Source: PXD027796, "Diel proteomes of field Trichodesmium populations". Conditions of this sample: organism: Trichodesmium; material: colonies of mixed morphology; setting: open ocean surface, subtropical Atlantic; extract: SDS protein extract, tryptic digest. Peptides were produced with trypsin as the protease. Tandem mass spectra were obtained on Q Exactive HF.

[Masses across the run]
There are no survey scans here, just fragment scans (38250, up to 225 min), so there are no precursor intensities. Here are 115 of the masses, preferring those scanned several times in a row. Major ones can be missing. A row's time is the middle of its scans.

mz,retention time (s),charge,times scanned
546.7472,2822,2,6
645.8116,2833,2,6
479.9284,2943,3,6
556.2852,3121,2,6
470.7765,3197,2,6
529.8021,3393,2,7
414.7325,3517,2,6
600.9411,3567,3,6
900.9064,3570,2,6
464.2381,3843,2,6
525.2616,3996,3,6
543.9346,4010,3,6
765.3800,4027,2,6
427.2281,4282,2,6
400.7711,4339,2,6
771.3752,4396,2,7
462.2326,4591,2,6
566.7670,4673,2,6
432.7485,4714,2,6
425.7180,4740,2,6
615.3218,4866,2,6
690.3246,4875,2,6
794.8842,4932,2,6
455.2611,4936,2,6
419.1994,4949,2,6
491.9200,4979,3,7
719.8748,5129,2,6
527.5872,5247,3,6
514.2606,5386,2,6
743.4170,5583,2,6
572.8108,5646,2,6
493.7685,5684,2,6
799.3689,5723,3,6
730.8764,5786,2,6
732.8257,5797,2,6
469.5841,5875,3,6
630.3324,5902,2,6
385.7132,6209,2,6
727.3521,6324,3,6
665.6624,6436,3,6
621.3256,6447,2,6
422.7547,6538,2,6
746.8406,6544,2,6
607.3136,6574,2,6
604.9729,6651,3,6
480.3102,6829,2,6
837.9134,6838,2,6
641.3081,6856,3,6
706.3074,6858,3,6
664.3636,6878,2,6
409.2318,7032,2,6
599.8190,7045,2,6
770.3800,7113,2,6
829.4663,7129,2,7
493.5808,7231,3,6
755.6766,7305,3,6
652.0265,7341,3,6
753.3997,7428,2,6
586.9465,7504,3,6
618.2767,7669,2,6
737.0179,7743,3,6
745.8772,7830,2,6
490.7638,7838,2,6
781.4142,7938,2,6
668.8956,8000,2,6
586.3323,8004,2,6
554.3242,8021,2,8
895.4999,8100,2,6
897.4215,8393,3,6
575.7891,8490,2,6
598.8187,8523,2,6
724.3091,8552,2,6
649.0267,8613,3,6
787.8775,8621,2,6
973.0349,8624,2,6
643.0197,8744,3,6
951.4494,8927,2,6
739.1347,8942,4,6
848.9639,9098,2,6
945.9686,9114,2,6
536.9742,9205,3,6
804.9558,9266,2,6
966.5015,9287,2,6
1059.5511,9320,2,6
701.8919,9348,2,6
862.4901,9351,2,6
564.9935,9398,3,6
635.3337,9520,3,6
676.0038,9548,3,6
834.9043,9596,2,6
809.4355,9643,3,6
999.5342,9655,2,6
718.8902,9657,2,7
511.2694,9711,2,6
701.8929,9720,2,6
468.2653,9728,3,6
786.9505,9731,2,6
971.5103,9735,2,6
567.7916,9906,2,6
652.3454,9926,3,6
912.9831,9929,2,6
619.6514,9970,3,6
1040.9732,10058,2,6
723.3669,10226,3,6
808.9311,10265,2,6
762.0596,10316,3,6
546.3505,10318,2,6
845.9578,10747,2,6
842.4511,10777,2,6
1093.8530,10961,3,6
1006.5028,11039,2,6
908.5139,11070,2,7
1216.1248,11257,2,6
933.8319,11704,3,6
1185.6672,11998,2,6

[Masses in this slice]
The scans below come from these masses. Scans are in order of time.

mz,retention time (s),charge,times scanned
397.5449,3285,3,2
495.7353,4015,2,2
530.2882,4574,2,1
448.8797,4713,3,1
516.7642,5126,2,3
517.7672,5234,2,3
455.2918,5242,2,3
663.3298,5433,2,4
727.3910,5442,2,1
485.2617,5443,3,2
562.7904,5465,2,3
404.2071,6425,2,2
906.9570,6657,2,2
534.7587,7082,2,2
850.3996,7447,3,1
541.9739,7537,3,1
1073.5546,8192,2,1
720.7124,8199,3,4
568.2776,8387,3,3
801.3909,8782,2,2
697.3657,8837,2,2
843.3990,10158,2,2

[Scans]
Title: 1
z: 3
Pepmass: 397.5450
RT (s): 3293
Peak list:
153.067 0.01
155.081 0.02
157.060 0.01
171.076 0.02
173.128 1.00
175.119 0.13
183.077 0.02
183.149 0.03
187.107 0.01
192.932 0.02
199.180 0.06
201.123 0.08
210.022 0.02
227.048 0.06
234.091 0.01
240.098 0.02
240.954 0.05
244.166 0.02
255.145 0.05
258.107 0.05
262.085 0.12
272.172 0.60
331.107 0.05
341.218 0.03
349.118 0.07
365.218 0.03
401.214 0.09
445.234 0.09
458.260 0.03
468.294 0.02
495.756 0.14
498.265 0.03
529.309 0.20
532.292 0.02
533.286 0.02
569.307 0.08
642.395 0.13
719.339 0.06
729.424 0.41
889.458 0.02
Peaks accounted for: 173.128 a2; 175.119 y1; 201.123 b2; 234.091 internal-TC(+57.02)-CO; 255.145 y2-NH3; 262.085 internal-TC(+57.02); 272.172 y2; 331.107 internal-TC(+57.02)S-H2O; 349.118 internal-TC(+57.02)S; 365.218 y6++; 401.214 y3; 445.234 y7++; 458.260 internal-SIKE; 495.756 y8++; 529.309 y4; 642.395 y5; 729.424 y6; 889.458 y7
Assignment: SITC(+57.02)SIKEPR (confidence 0.99)

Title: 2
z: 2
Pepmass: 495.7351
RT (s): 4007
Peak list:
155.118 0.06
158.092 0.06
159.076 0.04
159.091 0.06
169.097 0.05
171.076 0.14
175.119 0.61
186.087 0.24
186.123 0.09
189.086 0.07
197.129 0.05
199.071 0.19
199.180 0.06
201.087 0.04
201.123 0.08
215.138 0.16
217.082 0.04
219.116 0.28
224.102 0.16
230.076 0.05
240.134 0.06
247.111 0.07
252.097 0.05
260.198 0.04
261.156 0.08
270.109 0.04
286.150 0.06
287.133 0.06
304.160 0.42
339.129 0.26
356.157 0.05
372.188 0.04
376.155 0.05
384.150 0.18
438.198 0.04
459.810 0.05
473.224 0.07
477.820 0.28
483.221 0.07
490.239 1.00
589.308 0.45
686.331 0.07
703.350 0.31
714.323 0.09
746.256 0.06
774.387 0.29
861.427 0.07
Peaks accounted for: 158.092 y1-NH3; 159.076 internal-SA; 159.091 imm(W); 175.119 y1; 186.087 internal-AN; 189.086 a2; 199.071 b2-H2O; 217.082 b2; 270.109 b3-H2O; 286.150 y2-H2O; 287.133 y2-NH3; 304.160 y2; 372.188 internal-SANV; 384.150 b4-H2O; 483.221 b5-H2O; 490.239 y3; 589.308 y4; 686.331 y5-NH3; 703.350 y5; 774.387 y6; 861.427 y7
Assignment: ESANVWER (confidence 0.99)

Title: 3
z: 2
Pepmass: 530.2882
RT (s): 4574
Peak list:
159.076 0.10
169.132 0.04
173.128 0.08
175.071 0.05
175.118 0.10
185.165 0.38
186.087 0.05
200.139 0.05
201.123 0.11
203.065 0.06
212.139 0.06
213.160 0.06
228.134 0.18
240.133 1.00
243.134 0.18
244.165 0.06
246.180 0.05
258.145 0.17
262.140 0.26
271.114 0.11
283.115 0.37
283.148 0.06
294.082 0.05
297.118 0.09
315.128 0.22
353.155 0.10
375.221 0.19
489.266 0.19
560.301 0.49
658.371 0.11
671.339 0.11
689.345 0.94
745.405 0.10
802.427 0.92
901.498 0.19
Peaks accounted for: 159.076 b2; 173.128 internal-TV-CO; 185.165 internal-VI-CO; 186.087 internal-AN; 200.139 internal-NL-CO; 201.123 internal-TV; 213.160 internal-VI; 228.134 internal-NL; 240.133 b3-H2O; 243.134 internal-IE; 258.145 b3; 262.140 y2; 297.118 internal-EAN-H2O; 315.128 internal-EAN; 375.221 y3; 489.266 y4; 560.301 y5; 671.339 y6-H2O; 689.345 y6; 802.427 y7; 901.498 y8
Assignment: GTVIEANLDK (confidence 0.99)

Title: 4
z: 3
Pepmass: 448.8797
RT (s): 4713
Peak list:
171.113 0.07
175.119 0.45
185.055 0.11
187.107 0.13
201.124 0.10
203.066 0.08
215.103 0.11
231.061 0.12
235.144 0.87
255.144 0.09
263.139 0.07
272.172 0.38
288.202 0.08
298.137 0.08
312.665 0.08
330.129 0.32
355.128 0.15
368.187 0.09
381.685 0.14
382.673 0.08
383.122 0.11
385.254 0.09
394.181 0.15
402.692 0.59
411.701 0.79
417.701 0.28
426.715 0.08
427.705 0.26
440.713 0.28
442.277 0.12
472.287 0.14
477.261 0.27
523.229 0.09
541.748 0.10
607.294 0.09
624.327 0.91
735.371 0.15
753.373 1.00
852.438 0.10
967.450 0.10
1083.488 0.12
Peaks accounted for: 175.119 y1; 187.107 internal-VD-CO; 203.066 internal-DD-CO; 215.103 internal-VD; 231.061 internal-DD; 235.144 a2; 263.139 b2; 312.665 y4++; 330.129 internal-VDD; 368.187 y5-H2O++; 426.715 y6++; 477.261 y3; 541.748 y8++; 607.294 y4-NH3; 624.327 y4; 735.371 y5-H2O; 753.373 y5; 852.438 y6; 967.450 y7
Assignment: YVDDVEFC(+57.02)K(+14.02)R (confidence 0.90)

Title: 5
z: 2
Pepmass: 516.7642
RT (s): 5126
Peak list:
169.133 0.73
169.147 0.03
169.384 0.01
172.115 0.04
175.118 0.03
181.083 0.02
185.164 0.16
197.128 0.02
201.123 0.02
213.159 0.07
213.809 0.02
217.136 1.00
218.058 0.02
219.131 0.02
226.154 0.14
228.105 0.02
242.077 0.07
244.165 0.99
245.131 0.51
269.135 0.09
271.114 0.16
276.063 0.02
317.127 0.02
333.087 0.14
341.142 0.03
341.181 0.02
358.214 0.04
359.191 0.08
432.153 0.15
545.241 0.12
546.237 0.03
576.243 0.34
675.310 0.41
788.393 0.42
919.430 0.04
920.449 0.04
Peaks accounted for: 185.164 internal-IV-CO; 213.159 internal-IV; 217.136 a2; 218.058 internal-GC(+57.02); 226.154 y2-H2O; 244.165 y2; 245.131 b2; 276.063 internal-C(+57.02)D; 317.127 internal-VGC(+57.02); 333.087 internal-GC(+57.02)D; 341.181 y3-H2O; 358.214 b3; 359.191 y3; 432.153 internal-VGC(+57.02)D; 576.243 y5; 675.310 y6; 788.393 y7; 919.430 y8
Assignment: IMIVGC(+57.02)DPK (confidence 0.99)

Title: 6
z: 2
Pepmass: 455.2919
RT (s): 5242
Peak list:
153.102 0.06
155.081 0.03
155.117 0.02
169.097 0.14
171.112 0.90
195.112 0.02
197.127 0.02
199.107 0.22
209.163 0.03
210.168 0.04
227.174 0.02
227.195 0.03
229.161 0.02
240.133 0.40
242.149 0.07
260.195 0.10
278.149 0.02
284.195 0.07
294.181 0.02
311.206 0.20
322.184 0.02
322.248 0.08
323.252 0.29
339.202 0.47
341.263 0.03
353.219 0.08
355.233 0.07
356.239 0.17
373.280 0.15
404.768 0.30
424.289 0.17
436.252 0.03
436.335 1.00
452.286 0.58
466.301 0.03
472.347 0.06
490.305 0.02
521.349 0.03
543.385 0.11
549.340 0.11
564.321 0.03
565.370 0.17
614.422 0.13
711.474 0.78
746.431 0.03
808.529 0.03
Peaks accounted for: 169.097 internal-PA; 171.112 a2; 195.112 internal-PP; 199.107 b2; 227.174 internal-LI; 240.133 internal-PAA; 242.149 internal-AAV; 260.195 y2; 278.149 b3-H2O; 284.195 internal-AVL; 339.202 internal-PAAV; 355.233 internal-AAVL; 356.239 y7++; 373.280 y3; 404.768 y8++; 436.252 internal-PPAAV; 452.286 internal-PAAVL; 472.347 y4; 543.385 y5; 549.340 internal-PPAAVL; 565.370 internal-PAAVLI; 614.422 y6; 711.474 y7; 808.529 y8
Assignment: TPPAAVLIK (confidence 0.98)

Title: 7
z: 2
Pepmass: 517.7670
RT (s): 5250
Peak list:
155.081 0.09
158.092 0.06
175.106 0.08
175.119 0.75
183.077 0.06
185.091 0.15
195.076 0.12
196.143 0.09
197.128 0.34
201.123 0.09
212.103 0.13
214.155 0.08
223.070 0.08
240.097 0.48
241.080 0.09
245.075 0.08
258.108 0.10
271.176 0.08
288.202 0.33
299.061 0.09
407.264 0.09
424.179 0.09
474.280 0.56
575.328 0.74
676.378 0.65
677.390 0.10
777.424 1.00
Peaks accounted for: 158.092 y1-NH3; 175.119 y1; 240.097 b2-H2O; 241.080 b2-NH3; 258.108 b2; 271.176 y2-NH3; 288.202 y2; 474.280 y3; 575.328 y4; 676.378 y5; 777.424 y6
Assignment: EQTTTWLR (confidence 0.99)

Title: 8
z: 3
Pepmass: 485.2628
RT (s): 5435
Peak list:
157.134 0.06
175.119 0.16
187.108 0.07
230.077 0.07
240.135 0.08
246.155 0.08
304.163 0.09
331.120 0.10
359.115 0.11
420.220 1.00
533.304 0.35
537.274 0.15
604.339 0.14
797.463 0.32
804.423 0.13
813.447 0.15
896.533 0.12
Peaks accounted for: 175.119 y1; 420.220 y4; 533.304 y5; 537.274 b5; 604.339 y6; 804.423 y8
Assignment: LSHQAIAEAIGSTR (confidence 0.90)

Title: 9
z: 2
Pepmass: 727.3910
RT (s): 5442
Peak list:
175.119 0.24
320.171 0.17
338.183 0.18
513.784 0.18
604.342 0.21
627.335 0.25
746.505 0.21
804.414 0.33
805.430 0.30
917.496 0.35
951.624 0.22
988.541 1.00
Same neutral mass as scan 8, in a different charge state and at about the same time. Shared peaks include that scan's y1, y6 and y8.
Peaks accounted for: 175.119 y1; 320.171 b3-H2O; 338.183 b3; 604.342 y6; 627.335 y12++; 804.414 y8; 917.496 y9; 988.541 y10
Assignment: LSHQAIAEAIGSTR (confidence 0.99)

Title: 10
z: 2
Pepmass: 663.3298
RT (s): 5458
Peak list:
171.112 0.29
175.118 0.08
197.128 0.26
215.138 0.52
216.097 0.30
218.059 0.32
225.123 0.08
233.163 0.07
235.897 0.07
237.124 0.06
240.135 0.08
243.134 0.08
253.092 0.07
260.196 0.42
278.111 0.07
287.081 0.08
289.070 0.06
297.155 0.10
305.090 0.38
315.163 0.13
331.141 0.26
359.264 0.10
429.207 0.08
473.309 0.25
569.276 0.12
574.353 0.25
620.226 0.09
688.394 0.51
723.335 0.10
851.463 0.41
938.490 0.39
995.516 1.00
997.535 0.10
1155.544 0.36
Peaks accounted for: 171.112 b2; 216.097 internal-NT; 218.059 internal-C(+57.02)G; 260.196 y2; 278.111 internal-YN; 287.081 internal-C(+57.02)GS-H2O; 297.155 internal-TNV-H2O; 305.090 internal-C(+57.02)GS; 315.163 internal-TNV; 331.141 b3; 359.264 y3; 429.207 internal-NTNV; 473.309 y4; 569.276 y10-H2O++; 574.353 y5; 688.394 y6; 851.463 y7; 938.490 y8; 995.516 y9; 1155.544 y10
Assignment: GLC(+57.02)GSYNTNVIK (confidence 0.99)

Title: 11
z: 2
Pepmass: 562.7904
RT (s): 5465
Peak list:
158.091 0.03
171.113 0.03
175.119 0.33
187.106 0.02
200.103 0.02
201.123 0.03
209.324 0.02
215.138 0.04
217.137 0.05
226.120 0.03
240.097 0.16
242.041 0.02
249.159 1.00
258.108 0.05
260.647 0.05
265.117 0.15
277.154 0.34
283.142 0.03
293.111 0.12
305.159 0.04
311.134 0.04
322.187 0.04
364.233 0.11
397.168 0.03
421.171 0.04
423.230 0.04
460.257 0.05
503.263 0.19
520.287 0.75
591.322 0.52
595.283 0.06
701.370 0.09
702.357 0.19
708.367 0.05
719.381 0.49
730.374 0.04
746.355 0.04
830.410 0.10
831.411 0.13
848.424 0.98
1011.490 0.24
Peaks accounted for: 158.091 y1-NH3; 175.119 y1; 200.103 internal-QA; 240.097 internal-EQ-H2O; 249.159 a2; 258.108 internal-EQ; 260.647 y4++; 265.117 internal-YE-CO; 277.154 b2; 293.111 internal-YE; 305.159 y2-NH3; 322.187 y2; 421.171 internal-YEQ; 423.230 y3; 503.263 y4-NH3; 520.287 y4; 591.322 y5; 701.370 y6-H2O; 719.381 y6; 830.410 y7-H2O; 848.424 y7; 1011.490 y8
Assignment: LYEQAPTFR (confidence 0.99)

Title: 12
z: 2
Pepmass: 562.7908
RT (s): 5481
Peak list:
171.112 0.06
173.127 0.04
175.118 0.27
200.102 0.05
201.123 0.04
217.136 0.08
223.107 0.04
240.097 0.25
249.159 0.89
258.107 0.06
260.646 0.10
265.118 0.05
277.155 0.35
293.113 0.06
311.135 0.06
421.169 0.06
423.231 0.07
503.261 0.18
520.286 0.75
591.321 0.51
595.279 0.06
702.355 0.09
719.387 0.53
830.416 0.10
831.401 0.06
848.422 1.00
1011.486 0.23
Same precursor as scan 11 and at about the same time. Recurring here: scan 11's y1, y3, y4, y4++, y5, y6, y7 and y8.
Peaks accounted for: 175.118 y1; 200.102 internal-QA; 240.097 internal-EQ-H2O; 249.159 a2; 258.107 internal-EQ; 260.646 y4++; 265.118 internal-YE-CO; 277.155 b2; 293.113 internal-YE; 421.169 internal-YEQ; 423.231 y3; 503.261 y4-NH3; 520.286 y4; 591.321 y5; 702.355 b6; 719.387 y6; 830.416 y7-H2O; 831.401 y7-NH3; 848.422 y7; 1011.486 y8
Assignment: LYEQAPTFR (confidence 0.99)

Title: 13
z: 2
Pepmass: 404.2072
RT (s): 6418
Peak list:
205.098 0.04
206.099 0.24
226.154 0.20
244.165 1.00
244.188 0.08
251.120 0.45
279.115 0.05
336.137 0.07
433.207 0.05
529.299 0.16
Peaks accounted for: 205.098 internal-FG; 226.154 y2-H2O; 244.165 y2; 251.120 a2; 279.115 b2; 336.137 b3; 433.207 internal-FGID; 529.299 y5
Assignment: MFGIDPK (confidence 0.90)

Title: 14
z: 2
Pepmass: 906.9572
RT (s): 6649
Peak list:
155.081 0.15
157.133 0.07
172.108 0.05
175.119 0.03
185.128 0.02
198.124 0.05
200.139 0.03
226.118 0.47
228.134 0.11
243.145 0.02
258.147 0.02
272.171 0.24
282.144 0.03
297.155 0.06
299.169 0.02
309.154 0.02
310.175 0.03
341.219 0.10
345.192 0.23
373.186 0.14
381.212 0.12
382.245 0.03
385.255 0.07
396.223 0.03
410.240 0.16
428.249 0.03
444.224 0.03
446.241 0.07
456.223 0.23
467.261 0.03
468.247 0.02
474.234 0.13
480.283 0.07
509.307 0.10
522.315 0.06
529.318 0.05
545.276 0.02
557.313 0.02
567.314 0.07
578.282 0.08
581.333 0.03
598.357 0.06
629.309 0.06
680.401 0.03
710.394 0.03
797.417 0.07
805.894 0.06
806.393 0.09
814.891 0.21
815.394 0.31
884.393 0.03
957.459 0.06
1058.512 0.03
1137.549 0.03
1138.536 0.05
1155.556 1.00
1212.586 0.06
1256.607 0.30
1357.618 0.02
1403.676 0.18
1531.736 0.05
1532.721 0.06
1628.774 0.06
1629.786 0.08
Peaks accounted for: 155.081 internal-PG; 157.133 a2; 175.119 y1; 185.128 b2; 226.118 internal-PGA; 272.171 y2; 373.186 internal-PGAF; 382.245 a5; 385.255 y3; 410.240 b5; 474.234 internal-PGAFT; 522.315 y4; 557.313 b6; 578.282 y10++; 710.394 y6; 797.417 y7; 805.894 y15-H2O++; 806.393 y15-H2O++ isotope; 814.891 y15++; 815.394 y15++ isotope; 957.459 y8; 1058.512 y9; 1137.549 y10-H2O; 1138.536 y10-NH3; 1155.556 y10; 1256.607 y11; 1403.676 y12; 1531.736 y14; 1628.774 y15; 1629.786 y15 isotope
Assignment: ALPGAFTPTC(+57.02)SSTHLPR (confidence 0.99)

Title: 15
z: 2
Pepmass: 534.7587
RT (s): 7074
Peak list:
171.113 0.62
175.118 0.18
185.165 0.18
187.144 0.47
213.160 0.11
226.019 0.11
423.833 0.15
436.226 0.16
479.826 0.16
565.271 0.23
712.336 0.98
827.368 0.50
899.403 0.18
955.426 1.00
Peaks accounted for: -
Assignment: unassigned

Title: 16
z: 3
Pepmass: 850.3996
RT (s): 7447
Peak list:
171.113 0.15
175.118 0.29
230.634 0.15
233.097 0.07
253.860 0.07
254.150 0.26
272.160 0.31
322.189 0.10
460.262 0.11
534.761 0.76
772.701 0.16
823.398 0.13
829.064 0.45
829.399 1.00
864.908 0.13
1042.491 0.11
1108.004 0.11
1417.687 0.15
Peaks accounted for: 171.113 b2; 175.118 y1; 230.634 y3++; 254.150 b3-H2O; 272.160 b3; 460.262 y3; 534.761 y8++; 829.064 parent-CH4SO+++; 829.399 parent-CH4SO+++ isotope; 864.908 y13++
Assignment: GITMGFVDLM(+15.99)REDHVEQDRER (confidence 0.90)

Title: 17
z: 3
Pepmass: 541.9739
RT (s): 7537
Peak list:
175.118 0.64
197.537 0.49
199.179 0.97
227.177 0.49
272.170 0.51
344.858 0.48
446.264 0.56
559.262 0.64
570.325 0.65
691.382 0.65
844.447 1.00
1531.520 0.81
Peaks accounted for: 175.118 y1; 199.179 a2; 227.177 b2; 272.170 y5++; 446.264 y4; 570.325 b6; 844.447 y8
Assignment: IIGATNPLTAEPGTIR (confidence 0.90)

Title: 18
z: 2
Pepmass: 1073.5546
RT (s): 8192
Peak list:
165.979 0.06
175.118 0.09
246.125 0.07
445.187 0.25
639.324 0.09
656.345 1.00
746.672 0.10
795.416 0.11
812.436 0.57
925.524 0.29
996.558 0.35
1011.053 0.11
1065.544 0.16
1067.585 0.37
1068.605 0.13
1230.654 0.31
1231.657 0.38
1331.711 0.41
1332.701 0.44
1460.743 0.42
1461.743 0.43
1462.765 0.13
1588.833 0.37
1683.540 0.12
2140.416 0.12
Peaks accounted for: 175.118 y1; 246.125 a2; 445.187 b4; 639.324 y7-NH3; 656.345 y7; 795.416 y9-NH3; 812.436 y9; 925.524 y10; 996.558 y11; 1067.585 y12; 1230.654 y13; 1231.657 y13 isotope; 1331.711 y14; 1460.743 y15; 1461.743 y15 isotope; 1588.833 y16
Assignment: C(+57.02)LNGLKETYAALGVPAGNAAR (confidence 0.99)

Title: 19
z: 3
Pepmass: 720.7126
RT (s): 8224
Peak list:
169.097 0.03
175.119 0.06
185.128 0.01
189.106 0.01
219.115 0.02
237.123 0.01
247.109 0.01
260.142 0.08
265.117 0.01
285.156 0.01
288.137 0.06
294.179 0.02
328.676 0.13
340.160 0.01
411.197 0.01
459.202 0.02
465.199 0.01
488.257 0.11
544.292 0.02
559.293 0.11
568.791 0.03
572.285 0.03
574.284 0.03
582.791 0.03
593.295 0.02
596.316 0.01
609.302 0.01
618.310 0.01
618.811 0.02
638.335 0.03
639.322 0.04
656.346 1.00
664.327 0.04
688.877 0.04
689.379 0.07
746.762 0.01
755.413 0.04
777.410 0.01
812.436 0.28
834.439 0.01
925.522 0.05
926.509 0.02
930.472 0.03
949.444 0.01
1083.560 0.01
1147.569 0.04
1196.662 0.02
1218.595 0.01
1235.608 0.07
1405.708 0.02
Relative to scan 18, the neutral mass is about 14.02 Da heavier. Shared peaks include that scan's y1, y7, y9 and y10. Shifted by that mass: scan 18's b4 to 459.202.
Peaks accounted for: 169.097 internal-PA; 175.119 y1; 185.128 internal-AL; 237.123 internal-TY-CO; 247.109 internal-TY-H2O; 260.142 a2; 265.117 internal-TY; 285.156 internal-LNG; 288.137 b2; 328.676 y7++; 340.160 internal-PAGN; 411.197 internal-PAGNA; 459.202 b4; 465.199 internal-ETYA; 488.257 y5; 544.292 a5; 559.293 y6; 572.285 b5; 582.791 b10++; 609.302 b11-H2O++; 618.310 b11++; 618.811 b11++ isotope; 639.322 y7-NH3; 656.346 y7; 755.413 y8; 812.436 y9; 925.522 y10; 930.472 b8; 1235.608 b11; 1405.708 b13
Assignment: C(+71.04)LNGLKETYAALGVPAGNAAR (confidence 0.75)

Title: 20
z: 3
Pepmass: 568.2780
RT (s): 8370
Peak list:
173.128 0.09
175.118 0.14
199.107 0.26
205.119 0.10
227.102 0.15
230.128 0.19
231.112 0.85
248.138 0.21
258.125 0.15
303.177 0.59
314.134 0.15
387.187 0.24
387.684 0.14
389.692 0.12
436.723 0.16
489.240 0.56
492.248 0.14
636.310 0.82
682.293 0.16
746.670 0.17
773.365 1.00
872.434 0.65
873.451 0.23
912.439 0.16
Peaks accounted for: 175.118 y1; 199.107 internal-EP-CO; 227.102 internal-EP; 248.138 a2; 258.125 b2-H2O; 303.177 y2; 314.134 internal-PES; 387.187 y6++; 436.723 y7++; 489.240 y4; 636.310 y5; 773.365 y6; 872.434 y7; 912.439 b8-H2O
Assignment: QFEPESIVHFGEQR (confidence 0.90)

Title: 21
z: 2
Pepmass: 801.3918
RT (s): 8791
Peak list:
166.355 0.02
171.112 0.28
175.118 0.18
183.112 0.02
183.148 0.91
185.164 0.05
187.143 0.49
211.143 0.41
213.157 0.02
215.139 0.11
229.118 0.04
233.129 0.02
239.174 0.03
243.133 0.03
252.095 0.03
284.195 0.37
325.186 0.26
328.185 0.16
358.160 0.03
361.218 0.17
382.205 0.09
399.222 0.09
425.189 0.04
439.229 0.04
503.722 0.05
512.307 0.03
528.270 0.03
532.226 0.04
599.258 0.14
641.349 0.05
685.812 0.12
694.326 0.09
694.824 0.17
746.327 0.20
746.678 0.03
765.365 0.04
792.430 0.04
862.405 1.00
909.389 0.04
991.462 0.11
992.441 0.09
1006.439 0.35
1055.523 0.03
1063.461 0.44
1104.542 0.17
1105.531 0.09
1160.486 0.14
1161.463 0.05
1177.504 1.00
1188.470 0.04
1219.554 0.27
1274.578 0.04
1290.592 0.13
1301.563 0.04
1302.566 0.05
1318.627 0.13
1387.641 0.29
Peaks accounted for: 175.118 y1; 183.148 internal-IP-CO; 187.143 a2; 211.143 internal-IP; 215.139 b2; 284.195 a3; 325.186 internal-PIN; 382.205 internal-PING; 439.229 y3; 503.722 y7++; 599.258 y4; 685.812 y11-NH3++; 694.326 y11++; 746.327 y5; 909.389 y6; 1006.439 y7; 1063.461 y8; 1160.486 y9-NH3; 1177.504 y9; 1290.592 y10; 1387.641 y11
Assignment: TIPINGPYFC(+57.02)YTR (confidence 0.99)

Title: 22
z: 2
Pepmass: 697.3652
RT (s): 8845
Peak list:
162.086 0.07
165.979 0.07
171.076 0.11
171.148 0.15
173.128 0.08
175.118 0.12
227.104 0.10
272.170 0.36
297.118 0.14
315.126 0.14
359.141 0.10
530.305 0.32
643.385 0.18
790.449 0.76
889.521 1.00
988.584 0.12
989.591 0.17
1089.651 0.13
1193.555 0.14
Peaks accounted for: 175.118 y1; 530.305 y4; 643.385 y5; 790.449 y6; 889.521 y7; 988.584 y8; 1089.651 y9
Assignment: SGC(+57.02)TVVFLNQLR (confidence 0.99)

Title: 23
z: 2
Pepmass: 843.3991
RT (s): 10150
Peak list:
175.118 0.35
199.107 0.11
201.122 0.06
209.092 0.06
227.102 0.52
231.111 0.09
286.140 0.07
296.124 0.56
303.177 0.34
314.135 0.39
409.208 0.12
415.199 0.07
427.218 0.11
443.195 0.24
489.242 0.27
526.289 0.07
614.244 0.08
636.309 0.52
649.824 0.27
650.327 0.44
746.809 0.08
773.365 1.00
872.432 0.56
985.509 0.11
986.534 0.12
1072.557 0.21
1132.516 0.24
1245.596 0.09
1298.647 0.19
Compared with scan 20, the neutral mass is about 17.03 Da lighter. Recurring here: that scan's y1, y2, y4, y5, y6 and y7.
Peaks accounted for: 175.118 y1; 199.107 internal-EP-CO; 201.122 internal-SI; 209.092 internal-EP-H2O; 227.102 internal-EP; 231.111 a2; 296.124 internal-PES-H2O; 303.177 y2; 314.135 internal-PES; 415.199 y3-NH3; 427.218 internal-PESI; 489.242 y4; 526.289 internal-PESIV; 614.244 b5; 636.309 y5; 649.824 y11++; 773.365 y6; 872.432 y7; 985.509 y8; 1072.557 y9; 1298.647 y11
Assignment: (-17.03)-QFEPESIVHFGEQR (confidence 0.99)

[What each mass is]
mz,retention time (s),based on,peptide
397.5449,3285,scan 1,SITC(+57.02)SIKEPR
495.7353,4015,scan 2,ESANVWER
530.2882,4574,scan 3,GTVIEANLDK
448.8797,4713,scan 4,YVDDVEFC(+57.02)K(+14.02)R
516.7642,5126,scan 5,IMIVGC(+57.02)DPK
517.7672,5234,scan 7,EQTTTWLR
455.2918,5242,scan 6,TPPAAVLIK
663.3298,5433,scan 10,GLC(+57.02)GSYNTNVIK
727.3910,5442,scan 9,LSHQAIAEAIGSTR
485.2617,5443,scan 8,LSHQAIAEAIGSTR
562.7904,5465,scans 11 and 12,LYEQAPTFR
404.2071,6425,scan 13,MFGIDPK
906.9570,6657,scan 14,ALPGAFTPTC(+57.02)SSTHLPR
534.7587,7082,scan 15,unlabelled
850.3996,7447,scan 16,GITMGFVDLM(+15.99)REDHVEQDRER
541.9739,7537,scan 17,IIGATNPLTAEPGTIR
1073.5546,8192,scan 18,C(+57.02)LNGLKETYAALGVPAGNAAR
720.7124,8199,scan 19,C(+71.04)LNGLKETYAALGVPAGNAAR (uncertain)
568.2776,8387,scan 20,QFEPESIVHFGEQR
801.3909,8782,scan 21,TIPINGPYFC(+57.02)YTR
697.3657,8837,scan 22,SGC(+57.02)TVVFLNQLR
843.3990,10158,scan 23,(-17.03)-QFEPESIVHFGEQR